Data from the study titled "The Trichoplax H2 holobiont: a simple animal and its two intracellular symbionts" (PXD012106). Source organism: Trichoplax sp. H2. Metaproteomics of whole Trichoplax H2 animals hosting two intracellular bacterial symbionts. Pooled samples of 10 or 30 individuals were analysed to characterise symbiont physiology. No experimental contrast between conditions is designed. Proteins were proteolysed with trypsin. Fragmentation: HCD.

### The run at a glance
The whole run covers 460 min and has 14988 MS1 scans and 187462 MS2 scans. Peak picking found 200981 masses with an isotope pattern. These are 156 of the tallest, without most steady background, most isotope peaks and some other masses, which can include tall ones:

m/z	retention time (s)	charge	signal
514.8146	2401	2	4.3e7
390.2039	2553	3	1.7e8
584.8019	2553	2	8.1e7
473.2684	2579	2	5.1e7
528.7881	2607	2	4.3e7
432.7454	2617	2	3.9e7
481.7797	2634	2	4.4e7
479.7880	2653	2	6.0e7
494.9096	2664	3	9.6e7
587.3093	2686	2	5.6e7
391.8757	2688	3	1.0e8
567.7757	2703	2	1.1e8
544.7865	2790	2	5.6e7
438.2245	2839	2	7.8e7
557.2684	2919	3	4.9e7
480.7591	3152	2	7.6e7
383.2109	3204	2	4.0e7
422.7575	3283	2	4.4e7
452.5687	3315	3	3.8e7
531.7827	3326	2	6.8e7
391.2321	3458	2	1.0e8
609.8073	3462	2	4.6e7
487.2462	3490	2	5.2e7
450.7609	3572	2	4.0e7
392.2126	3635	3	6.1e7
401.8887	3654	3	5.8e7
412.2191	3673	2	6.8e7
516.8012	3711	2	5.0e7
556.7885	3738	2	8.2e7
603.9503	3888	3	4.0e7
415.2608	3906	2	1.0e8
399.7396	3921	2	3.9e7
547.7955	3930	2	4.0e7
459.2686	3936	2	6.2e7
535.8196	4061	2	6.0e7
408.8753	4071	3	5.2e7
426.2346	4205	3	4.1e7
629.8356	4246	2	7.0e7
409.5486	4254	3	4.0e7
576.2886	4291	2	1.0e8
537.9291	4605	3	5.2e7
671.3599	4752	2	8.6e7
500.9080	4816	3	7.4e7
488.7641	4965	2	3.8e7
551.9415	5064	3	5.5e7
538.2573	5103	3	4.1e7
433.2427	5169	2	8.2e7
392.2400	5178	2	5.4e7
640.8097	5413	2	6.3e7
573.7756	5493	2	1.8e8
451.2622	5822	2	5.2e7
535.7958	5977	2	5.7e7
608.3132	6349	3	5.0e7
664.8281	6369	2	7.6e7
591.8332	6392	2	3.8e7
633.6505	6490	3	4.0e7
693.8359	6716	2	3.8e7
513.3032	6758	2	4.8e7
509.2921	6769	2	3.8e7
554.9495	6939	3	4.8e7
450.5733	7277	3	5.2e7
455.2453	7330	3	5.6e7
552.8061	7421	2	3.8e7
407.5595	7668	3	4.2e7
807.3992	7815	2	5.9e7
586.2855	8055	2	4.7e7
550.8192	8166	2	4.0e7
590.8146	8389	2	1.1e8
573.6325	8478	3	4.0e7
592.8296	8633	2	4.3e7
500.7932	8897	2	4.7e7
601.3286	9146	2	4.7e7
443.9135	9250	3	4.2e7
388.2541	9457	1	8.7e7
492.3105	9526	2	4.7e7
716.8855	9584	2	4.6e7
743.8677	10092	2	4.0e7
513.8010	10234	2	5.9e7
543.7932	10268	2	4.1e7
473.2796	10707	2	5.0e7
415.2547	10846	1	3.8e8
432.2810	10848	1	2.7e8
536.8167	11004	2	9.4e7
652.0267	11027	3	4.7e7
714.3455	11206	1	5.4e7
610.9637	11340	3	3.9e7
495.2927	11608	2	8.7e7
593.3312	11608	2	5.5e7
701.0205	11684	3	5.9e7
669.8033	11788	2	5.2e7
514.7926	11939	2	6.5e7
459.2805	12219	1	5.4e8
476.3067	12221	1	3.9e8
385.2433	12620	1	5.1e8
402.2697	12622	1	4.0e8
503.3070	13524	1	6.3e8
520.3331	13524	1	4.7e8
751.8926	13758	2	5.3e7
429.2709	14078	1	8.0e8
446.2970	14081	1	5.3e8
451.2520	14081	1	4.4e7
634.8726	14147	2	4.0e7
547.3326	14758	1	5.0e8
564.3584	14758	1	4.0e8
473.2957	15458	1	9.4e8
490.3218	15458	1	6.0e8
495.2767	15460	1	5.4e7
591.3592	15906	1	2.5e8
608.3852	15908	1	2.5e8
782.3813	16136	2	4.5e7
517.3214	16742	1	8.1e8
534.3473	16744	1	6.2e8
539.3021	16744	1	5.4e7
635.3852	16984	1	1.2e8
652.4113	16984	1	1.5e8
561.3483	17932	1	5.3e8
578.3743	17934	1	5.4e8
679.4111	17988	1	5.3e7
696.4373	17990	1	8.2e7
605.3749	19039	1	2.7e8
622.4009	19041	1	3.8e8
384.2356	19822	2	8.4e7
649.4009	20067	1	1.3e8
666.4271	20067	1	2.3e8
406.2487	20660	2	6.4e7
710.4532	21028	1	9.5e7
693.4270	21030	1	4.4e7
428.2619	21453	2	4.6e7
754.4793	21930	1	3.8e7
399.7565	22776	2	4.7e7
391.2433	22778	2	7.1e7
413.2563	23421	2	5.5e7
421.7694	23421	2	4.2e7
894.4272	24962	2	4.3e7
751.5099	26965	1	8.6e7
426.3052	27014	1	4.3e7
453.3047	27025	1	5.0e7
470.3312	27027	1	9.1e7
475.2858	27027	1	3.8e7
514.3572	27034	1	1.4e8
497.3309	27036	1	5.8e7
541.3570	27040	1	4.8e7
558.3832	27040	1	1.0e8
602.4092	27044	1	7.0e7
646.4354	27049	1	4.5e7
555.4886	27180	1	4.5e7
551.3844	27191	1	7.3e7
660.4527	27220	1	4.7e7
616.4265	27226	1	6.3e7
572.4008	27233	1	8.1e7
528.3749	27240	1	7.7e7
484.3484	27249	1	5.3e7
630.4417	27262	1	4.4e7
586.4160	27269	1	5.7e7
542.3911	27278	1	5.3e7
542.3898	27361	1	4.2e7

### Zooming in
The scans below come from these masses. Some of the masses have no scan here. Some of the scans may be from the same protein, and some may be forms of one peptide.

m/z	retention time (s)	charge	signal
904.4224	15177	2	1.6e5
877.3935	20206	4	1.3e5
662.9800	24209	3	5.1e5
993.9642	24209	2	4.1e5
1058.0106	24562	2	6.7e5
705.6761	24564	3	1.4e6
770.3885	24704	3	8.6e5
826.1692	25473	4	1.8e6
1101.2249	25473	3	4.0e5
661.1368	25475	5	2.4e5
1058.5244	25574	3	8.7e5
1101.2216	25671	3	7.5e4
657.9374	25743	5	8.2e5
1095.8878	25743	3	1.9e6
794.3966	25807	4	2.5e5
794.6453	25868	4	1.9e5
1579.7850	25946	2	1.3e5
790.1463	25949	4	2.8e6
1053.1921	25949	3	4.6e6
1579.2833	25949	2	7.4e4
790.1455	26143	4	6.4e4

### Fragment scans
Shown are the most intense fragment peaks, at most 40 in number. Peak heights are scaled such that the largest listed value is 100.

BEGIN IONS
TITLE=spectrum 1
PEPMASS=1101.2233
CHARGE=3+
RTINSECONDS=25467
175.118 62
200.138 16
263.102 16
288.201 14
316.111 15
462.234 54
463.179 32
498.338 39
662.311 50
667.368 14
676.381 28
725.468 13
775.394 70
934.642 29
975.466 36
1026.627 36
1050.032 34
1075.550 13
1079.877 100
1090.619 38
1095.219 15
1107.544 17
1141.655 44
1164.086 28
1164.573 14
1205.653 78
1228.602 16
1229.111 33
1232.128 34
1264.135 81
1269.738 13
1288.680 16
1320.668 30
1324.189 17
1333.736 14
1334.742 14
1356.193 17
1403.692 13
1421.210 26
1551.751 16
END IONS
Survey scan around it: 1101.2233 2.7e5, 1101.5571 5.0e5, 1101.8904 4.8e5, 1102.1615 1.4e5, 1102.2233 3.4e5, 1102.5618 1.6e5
Top candidate: KAFDEAIAELDSLAEDSYKDSTLIM(+15.99)QLLR (98%)
Protein: 14-3-3 protein epsilon (TRIADDRAFT_63383, B3S6H3, Trichoplax adhaerens)
Explained peaks: 175.118 [y1 +R] | 288.201 [y2 +L] | 676.381 [y5 +M(+15.99)QL] | 1090.619 [y9] | 1205.653 [y10 +D] | 1333.736 [y11 +K] | 667.368 [y11^2] | 1050.032 [y18^2] | 1107.544 [y19^2 +D] | 1164.086 [y20^2 +L] | 1228.602 [y21^2 +E] | 1264.135 [y22^2 +A] | 1320.668 [y23^2 +I] | 1356.193 [y24^2 +A] | 1551.751 [y27^2 +FDE] | 200.138 [b2 +KA] | 462.234 [b4 +FD] | 662.311 [b6 +EA] | 775.394 [b7 +I] | 975.466 [b9 +AE] | 1403.692 [b13] | 725.468 [y6-CH4SO] | 1026.627 [y9-CH4SO] | 1141.655 [y10-CH4SO] | 1269.738 [y11-CH4SO] | 1075.550 [y19-CH4SO^2] | 1232.128 [y22-CH4SO^2] | 1324.189 [y24-CH4SO^2] | 1079.877 [p-CH4SO^3] | 1095.219 [p-H2O^3] | 263.102 [int. FD] | 316.111 [int. DEA] | 463.179 [int. AFDE] | 1229.111 [y21^2+i] | 1334.742 [y11+i]

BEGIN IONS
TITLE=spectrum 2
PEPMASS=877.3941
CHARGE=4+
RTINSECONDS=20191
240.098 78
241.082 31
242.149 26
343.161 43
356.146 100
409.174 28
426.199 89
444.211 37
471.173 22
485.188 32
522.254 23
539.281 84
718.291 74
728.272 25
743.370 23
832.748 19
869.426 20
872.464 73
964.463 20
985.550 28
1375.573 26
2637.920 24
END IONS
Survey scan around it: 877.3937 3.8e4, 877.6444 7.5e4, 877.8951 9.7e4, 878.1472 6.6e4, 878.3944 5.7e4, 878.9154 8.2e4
Top candidate: DNLTLWTSDLNSEDGKGESQLQEIDPEEEQS (60%)
Protein: 14-3-3 protein epsilon (TRIADDRAFT_63383, B3S6H3, Trichoplax adhaerens), if the peptide is right
Explained peaks: 718.291 [y6] | 343.161 [b3 +DNL] | 444.211 [b4 +T] | 743.370 [b6 +LW] | 426.199 [b4-H2O] | 539.281 [b5-H2O] | 356.146 [int. PEE] | 471.173 [int. DPEE] | 485.188 [int. PEEE]

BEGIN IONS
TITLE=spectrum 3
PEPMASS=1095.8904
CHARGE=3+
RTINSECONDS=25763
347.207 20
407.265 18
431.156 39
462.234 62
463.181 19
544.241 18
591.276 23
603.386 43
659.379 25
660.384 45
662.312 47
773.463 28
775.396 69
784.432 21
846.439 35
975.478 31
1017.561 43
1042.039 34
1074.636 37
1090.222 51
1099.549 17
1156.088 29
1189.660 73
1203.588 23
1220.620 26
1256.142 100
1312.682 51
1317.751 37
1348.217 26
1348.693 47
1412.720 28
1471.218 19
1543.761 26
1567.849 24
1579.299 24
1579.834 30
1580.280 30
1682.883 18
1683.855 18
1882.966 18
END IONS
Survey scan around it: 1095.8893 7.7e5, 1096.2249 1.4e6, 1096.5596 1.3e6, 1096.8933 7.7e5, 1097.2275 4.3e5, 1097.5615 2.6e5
Relative to scan 1, this peptide measures about 16.00 Da lighter. The peaks in common include that scan's b4, b6, b7 and b9. Moved by the same mass, divided by the ion's charge: scan 1's y5 to 660.384, y9 to 1074.636, y10 to 1189.660, y11 to 1317.751, y11^2 to 659.379.
Top candidate: KAFDEAIAELDSLAEDSYKDSTLIMQLLR (99%)
Protein: 14-3-3 protein epsilon (TRIADDRAFT_63383, B3S6H3, Trichoplax adhaerens)
Explained peaks: 660.384 [y5] | 773.463 [y6 +I] | 1074.636 [y9 +STL] | 1189.660 [y10 +D] | 1317.751 [y11 +K] | 659.379 [y11^2] | 1567.849 [y13 +SY] | 784.432 [y13^2] | 1682.883 [y14 +D] | 1882.966 [y16 +AE] | 1042.039 [y18^2 +SL] | 1099.549 [y19^2 +D] | 1156.088 [y20^2 +L] | 1220.620 [y21^2 +E] | 1256.142 [y22^2 +A] | 1312.682 [y23^2 +I] | 1348.217 [y24^2 +A] | 1412.720 [y25^2 +E] | 1543.761 [y27^2 +FD] | 1579.299 [y28^2 +A] | 347.207 [b3 +KAF] | 462.234 [b4 +D] | 591.276 [b5 +E] | 662.312 [b6 +A] | 775.396 [b7 +I] | 846.439 [b8 +A] | 975.478 [b9 +E] | 1203.588 [b11 +LD] | 1090.222 [p-NH3^3] | 463.181 [int. AFDE]
Probable second peptide in the scan: DEWLQETVDVEKYFEEQVADDLPVFIK (3+), giving 407.265 [y3] | 431.156 [b3] | 544.241 [b4] | 603.386 [y5] | 1017.561 [y9]

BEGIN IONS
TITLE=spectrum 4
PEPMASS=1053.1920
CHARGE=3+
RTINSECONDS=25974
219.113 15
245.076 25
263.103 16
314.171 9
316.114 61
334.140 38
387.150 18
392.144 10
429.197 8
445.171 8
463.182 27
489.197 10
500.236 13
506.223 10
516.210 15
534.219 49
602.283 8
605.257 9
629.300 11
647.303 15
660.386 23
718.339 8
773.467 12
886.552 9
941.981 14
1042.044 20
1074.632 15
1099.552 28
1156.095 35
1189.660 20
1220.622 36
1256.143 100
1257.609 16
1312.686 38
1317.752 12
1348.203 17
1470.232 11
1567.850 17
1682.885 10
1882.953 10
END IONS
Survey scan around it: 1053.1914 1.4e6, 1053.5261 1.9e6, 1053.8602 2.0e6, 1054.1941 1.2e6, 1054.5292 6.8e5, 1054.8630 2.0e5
Against scan 3, this peptide measures about 128.10 Da lighter. The peaks in common include that scan's y16, y18^2, y19^2, y20^2, y21^2, y22^2, y23^2 and y24^2. Shifted by that mass: scan 3's b3 to 219.113 (b2 here), b4 to 334.140 (b3 here), b5 to 463.182 (b4 here), b6 to 534.219 (b5 here), b7 to 647.303 (b6 here).
Top candidate: AFDEAIAELDSLAEDSYKDSTLIMQLLR (99%)
Protein: 14-3-3 protein epsilon (TRIADDRAFT_63383, B3S6H3, Trichoplax adhaerens)
Explained peaks: 660.386 [y5] | 773.467 [y6 +I] | 886.552 [y7 +L] | 1074.632 [y9 +ST] | 1189.660 [y10 +D] | 1317.752 [y11 +K] | 1567.850 [y13 +SY] | 1682.885 [y14 +D] | 1882.953 [y16 +AE] | 941.981 [y16^2] | 1042.044 [y18^2 +SL] | 1099.552 [y19^2 +D] | 1156.095 [y20^2 +L] | 1220.622 [y21^2 +E] | 1256.143 [y22^2 +A] | 1312.686 [y23^2 +I] | 1348.203 [y24^2 +A] | 1470.232 [y26^2 +DE] | 219.113 [b2 +AF] | 334.140 [b3 +D] | 463.182 [b4 +E] | 534.219 [b5 +A] | 647.303 [b6 +I] | 718.339 [b7 +A] | 445.171 [b4-H2O] | 516.210 [b5-H2O] | 1257.609 [b12-H2O] | 506.223 [a5] | 245.076 [int. DE] | 263.103 [int. FD] | 314.171 [int. EAI] | 316.114 [int. DEA] | 392.144 [int. FDE] | 429.197 [int. DEAI]

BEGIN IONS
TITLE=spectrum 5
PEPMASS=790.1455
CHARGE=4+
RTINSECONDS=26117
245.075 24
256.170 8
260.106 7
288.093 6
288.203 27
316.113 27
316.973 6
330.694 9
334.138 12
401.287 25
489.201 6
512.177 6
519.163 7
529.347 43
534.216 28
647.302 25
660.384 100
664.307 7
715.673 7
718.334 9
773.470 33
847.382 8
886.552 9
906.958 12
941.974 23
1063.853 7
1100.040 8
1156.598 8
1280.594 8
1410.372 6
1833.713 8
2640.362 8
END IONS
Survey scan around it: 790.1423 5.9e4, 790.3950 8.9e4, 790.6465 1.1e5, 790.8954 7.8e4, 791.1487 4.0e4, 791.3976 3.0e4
Same neutral mass as scan 4, in a different charge state, but 2 min later. Shared peaks include scan 4's b3, b5, b6, b7, y5, y6, y7 and y16^2.
Top candidate: AFDEAIAELDSLAEDSYKDSTLIMQLLR (90%)
Protein: 14-3-3 protein epsilon (TRIADDRAFT_63383, B3S6H3, Trichoplax adhaerens)
Explained peaks: 288.203 [y2 +LR] | 401.287 [y3 +L] | 529.347 [y4 +Q] | 660.384 [y5 +M] | 330.694 [y5^2] | 773.470 [y6 +I] | 886.552 [y7 +L] | 941.974 [y16^2] | 334.138 [b3 +AFD] | 534.216 [b5 +EA] | 647.302 [b6 +I] | 718.334 [b7 +A] | 847.382 [b8 +E] | 245.075 [int. DE] | 260.106 [int. MQ] | 316.113 [int. DEA]

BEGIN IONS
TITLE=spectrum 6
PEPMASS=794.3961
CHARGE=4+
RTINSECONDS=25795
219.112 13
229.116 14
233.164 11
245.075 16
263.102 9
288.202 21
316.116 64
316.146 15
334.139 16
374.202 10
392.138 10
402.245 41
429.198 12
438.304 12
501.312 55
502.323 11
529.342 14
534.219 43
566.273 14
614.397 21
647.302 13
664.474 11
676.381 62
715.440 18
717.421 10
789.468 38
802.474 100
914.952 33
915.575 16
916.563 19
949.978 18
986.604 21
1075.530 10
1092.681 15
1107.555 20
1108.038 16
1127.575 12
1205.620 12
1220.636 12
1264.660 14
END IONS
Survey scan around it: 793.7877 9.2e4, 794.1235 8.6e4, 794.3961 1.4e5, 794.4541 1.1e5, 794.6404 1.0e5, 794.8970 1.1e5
Top candidate: AFDEAIAELDSLAEDSYKDSTLIM(+15.99)QLLR picked at isotope +1 (90%)
Protein: 14-3-3 protein epsilon (TRIADDRAFT_63383, B3S6H3, Trichoplax adhaerens)
Explained peaks: 288.202 [y2 +LR] | 529.342 [y4 +QL] | 676.381 [y5 +M(+15.99)] | 789.468 [y6 +I] | 949.978 [y16^2] | 1107.555 [y19^2 +DSL] | 219.112 [b2 +AF] | 334.139 [b3 +D] | 534.219 [b5 +EA] | 647.302 [b6 +I] | 316.116 [int. DEA] | 429.198 [int. DEAI]

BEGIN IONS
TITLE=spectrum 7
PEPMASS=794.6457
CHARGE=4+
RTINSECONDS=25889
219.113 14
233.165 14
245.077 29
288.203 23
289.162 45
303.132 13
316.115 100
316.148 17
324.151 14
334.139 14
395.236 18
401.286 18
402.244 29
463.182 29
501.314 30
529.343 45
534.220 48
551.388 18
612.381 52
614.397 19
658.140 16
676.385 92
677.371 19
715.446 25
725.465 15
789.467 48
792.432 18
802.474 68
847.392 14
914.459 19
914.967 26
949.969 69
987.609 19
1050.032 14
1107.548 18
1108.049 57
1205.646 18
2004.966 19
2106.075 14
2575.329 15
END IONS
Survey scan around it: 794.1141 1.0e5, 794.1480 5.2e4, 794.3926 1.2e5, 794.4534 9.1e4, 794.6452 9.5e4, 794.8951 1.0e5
Top candidate: AFDEAIAELDSLAEDSYKDSTLIM(+15.99)QLLR picked at isotope +2 (99%)
Protein: 14-3-3 protein epsilon (TRIADDRAFT_63383, B3S6H3, Trichoplax adhaerens)
Explained peaks: 288.203 [y2 +LR] | 401.286 [y3 +L] | 529.343 [y4 +Q] | 676.385 [y5 +M(+15.99)] | 789.467 [y6 +I] | 395.236 [y6^2] | 1205.646 [y10] | 792.432 [y13^2 +SYK] | 914.459 [y15^2 +ED] | 949.969 [y16^2 +A] | 1050.032 [y18^2 +SL] | 1107.548 [y19^2 +D] | 219.113 [b2 +AF] | 334.139 [b3 +D] | 463.182 [b4 +E] | 534.220 [b5 +A] | 847.392 [b8 +IAE] | 612.381 [y5-CH4SO] | 725.465 [y6-CH4SO] | 245.077 [int. DE] | 316.115 [int. DEA] | 316.148 [int. LDS] | 914.967 [y15^2+i] | 1108.049 [y19^2+i]

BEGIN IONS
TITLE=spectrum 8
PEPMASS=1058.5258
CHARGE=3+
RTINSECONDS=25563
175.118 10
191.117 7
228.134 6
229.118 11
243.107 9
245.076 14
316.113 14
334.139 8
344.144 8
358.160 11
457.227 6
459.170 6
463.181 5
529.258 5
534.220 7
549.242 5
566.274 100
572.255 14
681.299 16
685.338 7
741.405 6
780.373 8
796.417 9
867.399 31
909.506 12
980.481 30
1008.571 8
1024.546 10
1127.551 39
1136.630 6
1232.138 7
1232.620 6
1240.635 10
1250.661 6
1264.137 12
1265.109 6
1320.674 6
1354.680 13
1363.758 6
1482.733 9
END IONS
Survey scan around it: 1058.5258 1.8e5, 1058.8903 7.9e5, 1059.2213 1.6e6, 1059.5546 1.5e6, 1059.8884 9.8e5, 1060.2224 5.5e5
Relative to scan 4, this peptide measures about 16.00 Da heavier. Recurring here: that scan's b3, b4 and b5. Moved by the same mass, divided by the ion's charge: scan 4's y22^2 to 1264.137, y23^2 to 1320.674.
Top candidate: AFDEAIAELDSLAEDSYKDSTLIM(+15.99)QLLR (60%)
Protein: 14-3-3 protein epsilon (TRIADDRAFT_63383, B3S6H3, Trichoplax adhaerens), if the peptide is right
Explained peaks: 175.118 [y1 +R] | 1264.137 [y22^2] | 1320.674 [y23^2 +I] | 334.139 [b3 +AFD] | 463.181 [b4 +E] | 534.220 [b5 +A] | 1232.138 [y22-CH4SO^2] | 191.117 [a2]

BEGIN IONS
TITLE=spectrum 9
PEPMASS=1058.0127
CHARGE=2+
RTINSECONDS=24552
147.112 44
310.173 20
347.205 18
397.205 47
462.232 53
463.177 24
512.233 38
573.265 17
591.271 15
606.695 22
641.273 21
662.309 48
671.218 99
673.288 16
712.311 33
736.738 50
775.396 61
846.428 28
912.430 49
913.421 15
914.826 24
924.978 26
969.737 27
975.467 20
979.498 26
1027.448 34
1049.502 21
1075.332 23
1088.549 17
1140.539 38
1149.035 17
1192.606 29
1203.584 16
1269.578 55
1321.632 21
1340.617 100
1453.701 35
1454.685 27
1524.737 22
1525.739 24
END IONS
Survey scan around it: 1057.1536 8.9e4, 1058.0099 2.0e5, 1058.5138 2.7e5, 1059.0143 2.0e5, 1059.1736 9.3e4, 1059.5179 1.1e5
Relative to scan 3, this peptide measures about 1170.64 Da lighter. Recurring here: scan 3's b3, b4, b5, b6, b7, b8, b9 and b11. Moved by the same mass: that scan's y11 to 147.112 (y1 here), y13 to 397.205 (y3 here), y14 to 512.233 (y4 here), y16 to 712.311 (y6 here).
Top candidate: KAFDEAIAELDSLAEDSYK (99%)
Protein: 14-3-3 protein epsilon (TRIADDRAFT_63383, B3S6H3, Trichoplax adhaerens)
Explained peaks: 147.112 [y1 +K] | 310.173 [y2 +Y] | 397.205 [y3 +S] | 512.233 [y4 +D] | 641.273 [y5 +E] | 712.311 [y6 +A] | 912.430 [y8 +SL] | 1027.448 [y9 +D] | 1140.539 [y10 +L] | 1269.578 [y11 +E] | 1340.617 [y12 +A] | 1453.701 [y13 +I] | 1524.737 [y14 +A] | 347.205 [b3 +KAF] | 462.232 [b4 +D] | 591.271 [b5 +E] | 662.309 [b6 +A] | 775.396 [b7 +I] | 846.428 [b8 +A] | 975.467 [b9 +E] | 1088.549 [b10 +L] | 1203.584 [b11 +D] | 573.265 [b5-H2O] | 1049.502 [p-NH3^2] | 463.177 [int. AFDE] | 1525.739 [y14+i]

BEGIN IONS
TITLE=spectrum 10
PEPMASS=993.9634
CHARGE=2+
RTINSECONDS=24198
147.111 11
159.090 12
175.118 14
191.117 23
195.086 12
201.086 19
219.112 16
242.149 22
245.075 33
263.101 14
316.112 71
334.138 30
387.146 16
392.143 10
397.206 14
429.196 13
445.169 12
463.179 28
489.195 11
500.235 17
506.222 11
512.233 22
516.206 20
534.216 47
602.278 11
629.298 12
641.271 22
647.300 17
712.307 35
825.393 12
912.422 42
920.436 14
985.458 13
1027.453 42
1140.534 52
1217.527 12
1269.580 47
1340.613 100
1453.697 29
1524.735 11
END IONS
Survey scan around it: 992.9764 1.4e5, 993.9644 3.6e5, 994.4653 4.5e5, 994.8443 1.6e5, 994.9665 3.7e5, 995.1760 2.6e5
Relative to scan 9, the neutral mass is about 128.10 Da lighter. The peaks in common include that scan's y6, y8, y9, y10, y11, y12, y13 and y14. Moved by the same mass: that scan's b3 to 219.112 (b2 here), b4 to 334.138 (b3 here), b5 to 463.179 (b4 here), b6 to 534.216 (b5 here), b7 to 647.300 (b6 here).
Top candidate: AFDEAIAELDSLAEDSYK (99%)
Protein: 14-3-3 protein epsilon (TRIADDRAFT_63383, B3S6H3, Trichoplax adhaerens)
Explained peaks: 147.111 [y1 +K] | 397.206 [y3 +SY] | 512.233 [y4 +D] | 641.271 [y5 +E] | 712.307 [y6 +A] | 825.393 [y7 +L] | 912.422 [y8 +S] | 1027.453 [y9 +D] | 1140.534 [y10 +L] | 1269.580 [y11 +E] | 1340.613 [y12 +A] | 1453.697 [y13 +I] | 1524.735 [y14 +A] | 219.112 [b2 +AF] | 334.138 [b3 +D] | 463.179 [b4 +E] | 534.216 [b5 +A] | 647.300 [b6 +I] | 445.169 [b4-H2O] | 516.206 [b5-H2O] | 191.117 [a2] | 506.222 [a5] | 201.086 [int. EA] | 245.075 [int. DE] | 263.101 [int. FD] | 316.112 [int. DEA] | 392.143 [int. FDE] | 429.196 [int. DEAI]

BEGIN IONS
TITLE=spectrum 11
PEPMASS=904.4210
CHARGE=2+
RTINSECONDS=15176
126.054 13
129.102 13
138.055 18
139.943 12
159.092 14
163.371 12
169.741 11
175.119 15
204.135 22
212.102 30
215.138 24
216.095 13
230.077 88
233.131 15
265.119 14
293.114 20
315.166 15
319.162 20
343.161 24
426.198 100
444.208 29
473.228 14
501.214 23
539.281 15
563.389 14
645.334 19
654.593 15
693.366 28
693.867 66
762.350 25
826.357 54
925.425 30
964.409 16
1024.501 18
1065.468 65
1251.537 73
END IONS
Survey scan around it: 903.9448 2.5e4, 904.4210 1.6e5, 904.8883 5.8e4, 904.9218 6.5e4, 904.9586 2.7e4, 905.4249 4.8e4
Top candidate: DNLTLWTSDLNSEDGK (99%)
Protein: 14-3-3 protein epsilon (TRIADDRAFT_63383, B3S6H3, Trichoplax adhaerens)
Explained peaks: 204.135 [y2 +GK] | 319.162 [y3 +D] | 762.350 [y7] | 964.409 [y9 +SD] | 1065.468 [y10 +T] | 1251.537 [y11 +W] | 230.077 [b2 +DN] | 343.161 [b3 +L] | 444.208 [b4 +T] | 129.102 [y1-H2O] | 426.198 [b4-H2O] | 539.281 [b5-H2O] | 315.166 [a3] | 215.138 [int. LT] | 159.092 [W immonium]

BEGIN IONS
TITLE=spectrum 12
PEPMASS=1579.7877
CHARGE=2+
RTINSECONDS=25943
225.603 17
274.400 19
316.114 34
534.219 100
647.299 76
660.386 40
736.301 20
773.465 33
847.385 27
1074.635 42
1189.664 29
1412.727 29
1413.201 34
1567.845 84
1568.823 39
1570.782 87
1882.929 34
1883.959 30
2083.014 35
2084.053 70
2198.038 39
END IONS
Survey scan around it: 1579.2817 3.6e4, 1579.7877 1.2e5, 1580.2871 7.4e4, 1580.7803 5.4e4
Top candidate: AFDEAIAELDSLAEDSYKDSTLIMQLLR picked at isotope +1 (90%)
Protein: 14-3-3 protein epsilon (TRIADDRAFT_63383, B3S6H3, Trichoplax adhaerens)
Explained peaks: 660.386 [y5] | 773.465 [y6 +I] | 1074.635 [y9 +STL] | 1189.664 [y10 +D] | 1567.845 [y13 +SYK] | 1882.929 [y16 +AED] | 1412.727 [y25^2] | 534.219 [b5] | 647.299 [b6 +I] | 847.385 [b8 +AE] | 1570.782 [p-NH3^2] | 316.114 [int. DEA]

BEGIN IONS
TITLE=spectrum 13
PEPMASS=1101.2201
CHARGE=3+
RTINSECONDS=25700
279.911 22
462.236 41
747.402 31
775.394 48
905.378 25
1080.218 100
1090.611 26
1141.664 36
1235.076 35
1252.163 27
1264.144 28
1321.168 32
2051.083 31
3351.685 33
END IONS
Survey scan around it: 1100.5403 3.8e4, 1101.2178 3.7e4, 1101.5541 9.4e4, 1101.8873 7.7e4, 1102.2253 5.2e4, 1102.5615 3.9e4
The same precursor as scan 1, but 4 min later. Shared peaks include scan 1's b4, b7, y9 and y22^2.
Top candidate: KAFDEAIAELDSLAEDSYKDSTLIM(+15.99)QLLR (60%)
Protein: 14-3-3 protein epsilon (TRIADDRAFT_63383, B3S6H3, Trichoplax adhaerens), if the peptide is right
Explained peaks: 1090.611 [y9] | 1264.144 [y22^2] | 462.236 [b4] | 775.394 [b7 +EAI] | 1141.664 [y10-CH4SO] | 747.402 [a7]

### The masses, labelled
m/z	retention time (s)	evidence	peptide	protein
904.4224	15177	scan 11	DNLTLWTSDLNSEDGK	14-3-3 protein epsilon (B3S6H3)
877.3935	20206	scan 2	DNLTLWTSDLNSEDGKGESQLQEIDPEEEQS (uncertain)	14-3-3 protein epsilon (B3S6H3), if the peptide is right
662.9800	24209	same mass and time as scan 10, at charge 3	AFDEAIAELDSLAEDSYK	14-3-3 protein epsilon (B3S6H3)
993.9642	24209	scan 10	AFDEAIAELDSLAEDSYK	14-3-3 protein epsilon (B3S6H3)
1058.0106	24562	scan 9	KAFDEAIAELDSLAEDSYK	14-3-3 protein epsilon (B3S6H3)
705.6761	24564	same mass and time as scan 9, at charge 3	KAFDEAIAELDSLAEDSYK	14-3-3 protein epsilon (B3S6H3)
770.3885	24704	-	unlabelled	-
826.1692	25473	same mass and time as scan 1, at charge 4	KAFDEAIAELDSLAEDSYKDSTLIM(+15.99)QLLR	14-3-3 protein epsilon (B3S6H3)
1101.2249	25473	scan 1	KAFDEAIAELDSLAEDSYKDSTLIM(+15.99)QLLR	14-3-3 protein epsilon (B3S6H3)
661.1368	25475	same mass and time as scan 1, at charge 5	KAFDEAIAELDSLAEDSYKDSTLIM(+15.99)QLLR	14-3-3 protein epsilon (B3S6H3)
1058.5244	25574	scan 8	AFDEAIAELDSLAEDSYKDSTLIM(+15.99)QLLR (uncertain)	14-3-3 protein epsilon (B3S6H3), if the peptide is right
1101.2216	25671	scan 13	KAFDEAIAELDSLAEDSYKDSTLIM(+15.99)QLLR (uncertain)	14-3-3 protein epsilon (B3S6H3), if the peptide is right
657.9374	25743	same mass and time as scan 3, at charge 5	KAFDEAIAELDSLAEDSYKDSTLIMQLLR	14-3-3 protein epsilon (B3S6H3)
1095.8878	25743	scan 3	KAFDEAIAELDSLAEDSYKDSTLIMQLLR	14-3-3 protein epsilon (B3S6H3)
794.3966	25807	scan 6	AFDEAIAELDSLAEDSYKDSTLIM(+15.99)QLLR picked at isotope +1	14-3-3 protein epsilon (B3S6H3)
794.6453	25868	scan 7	AFDEAIAELDSLAEDSYKDSTLIM(+15.99)QLLR picked at isotope +2	14-3-3 protein epsilon (B3S6H3)
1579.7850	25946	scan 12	AFDEAIAELDSLAEDSYKDSTLIMQLLR picked at isotope +1	14-3-3 protein epsilon (B3S6H3)
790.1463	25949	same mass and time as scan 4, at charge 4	AFDEAIAELDSLAEDSYKDSTLIMQLLR	14-3-3 protein epsilon (B3S6H3)
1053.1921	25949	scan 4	AFDEAIAELDSLAEDSYKDSTLIMQLLR	14-3-3 protein epsilon (B3S6H3)
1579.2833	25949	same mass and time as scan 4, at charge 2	AFDEAIAELDSLAEDSYKDSTLIMQLLR	14-3-3 protein epsilon (B3S6H3)
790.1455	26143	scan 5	AFDEAIAELDSLAEDSYKDSTLIMQLLR	14-3-3 protein epsilon (B3S6H3)

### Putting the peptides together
- Scans 1, 3, 4, 5, 6, 7, 9, 10, 11 and 12: 5 peptides of 14-3-3 protein epsilon (TRIADDRAFT_63383, B3S6H3, Trichoplax adhaerens). These scans cover residues 197-241 of its 256 residues. Scans 2, 8 and 13 may belong here too.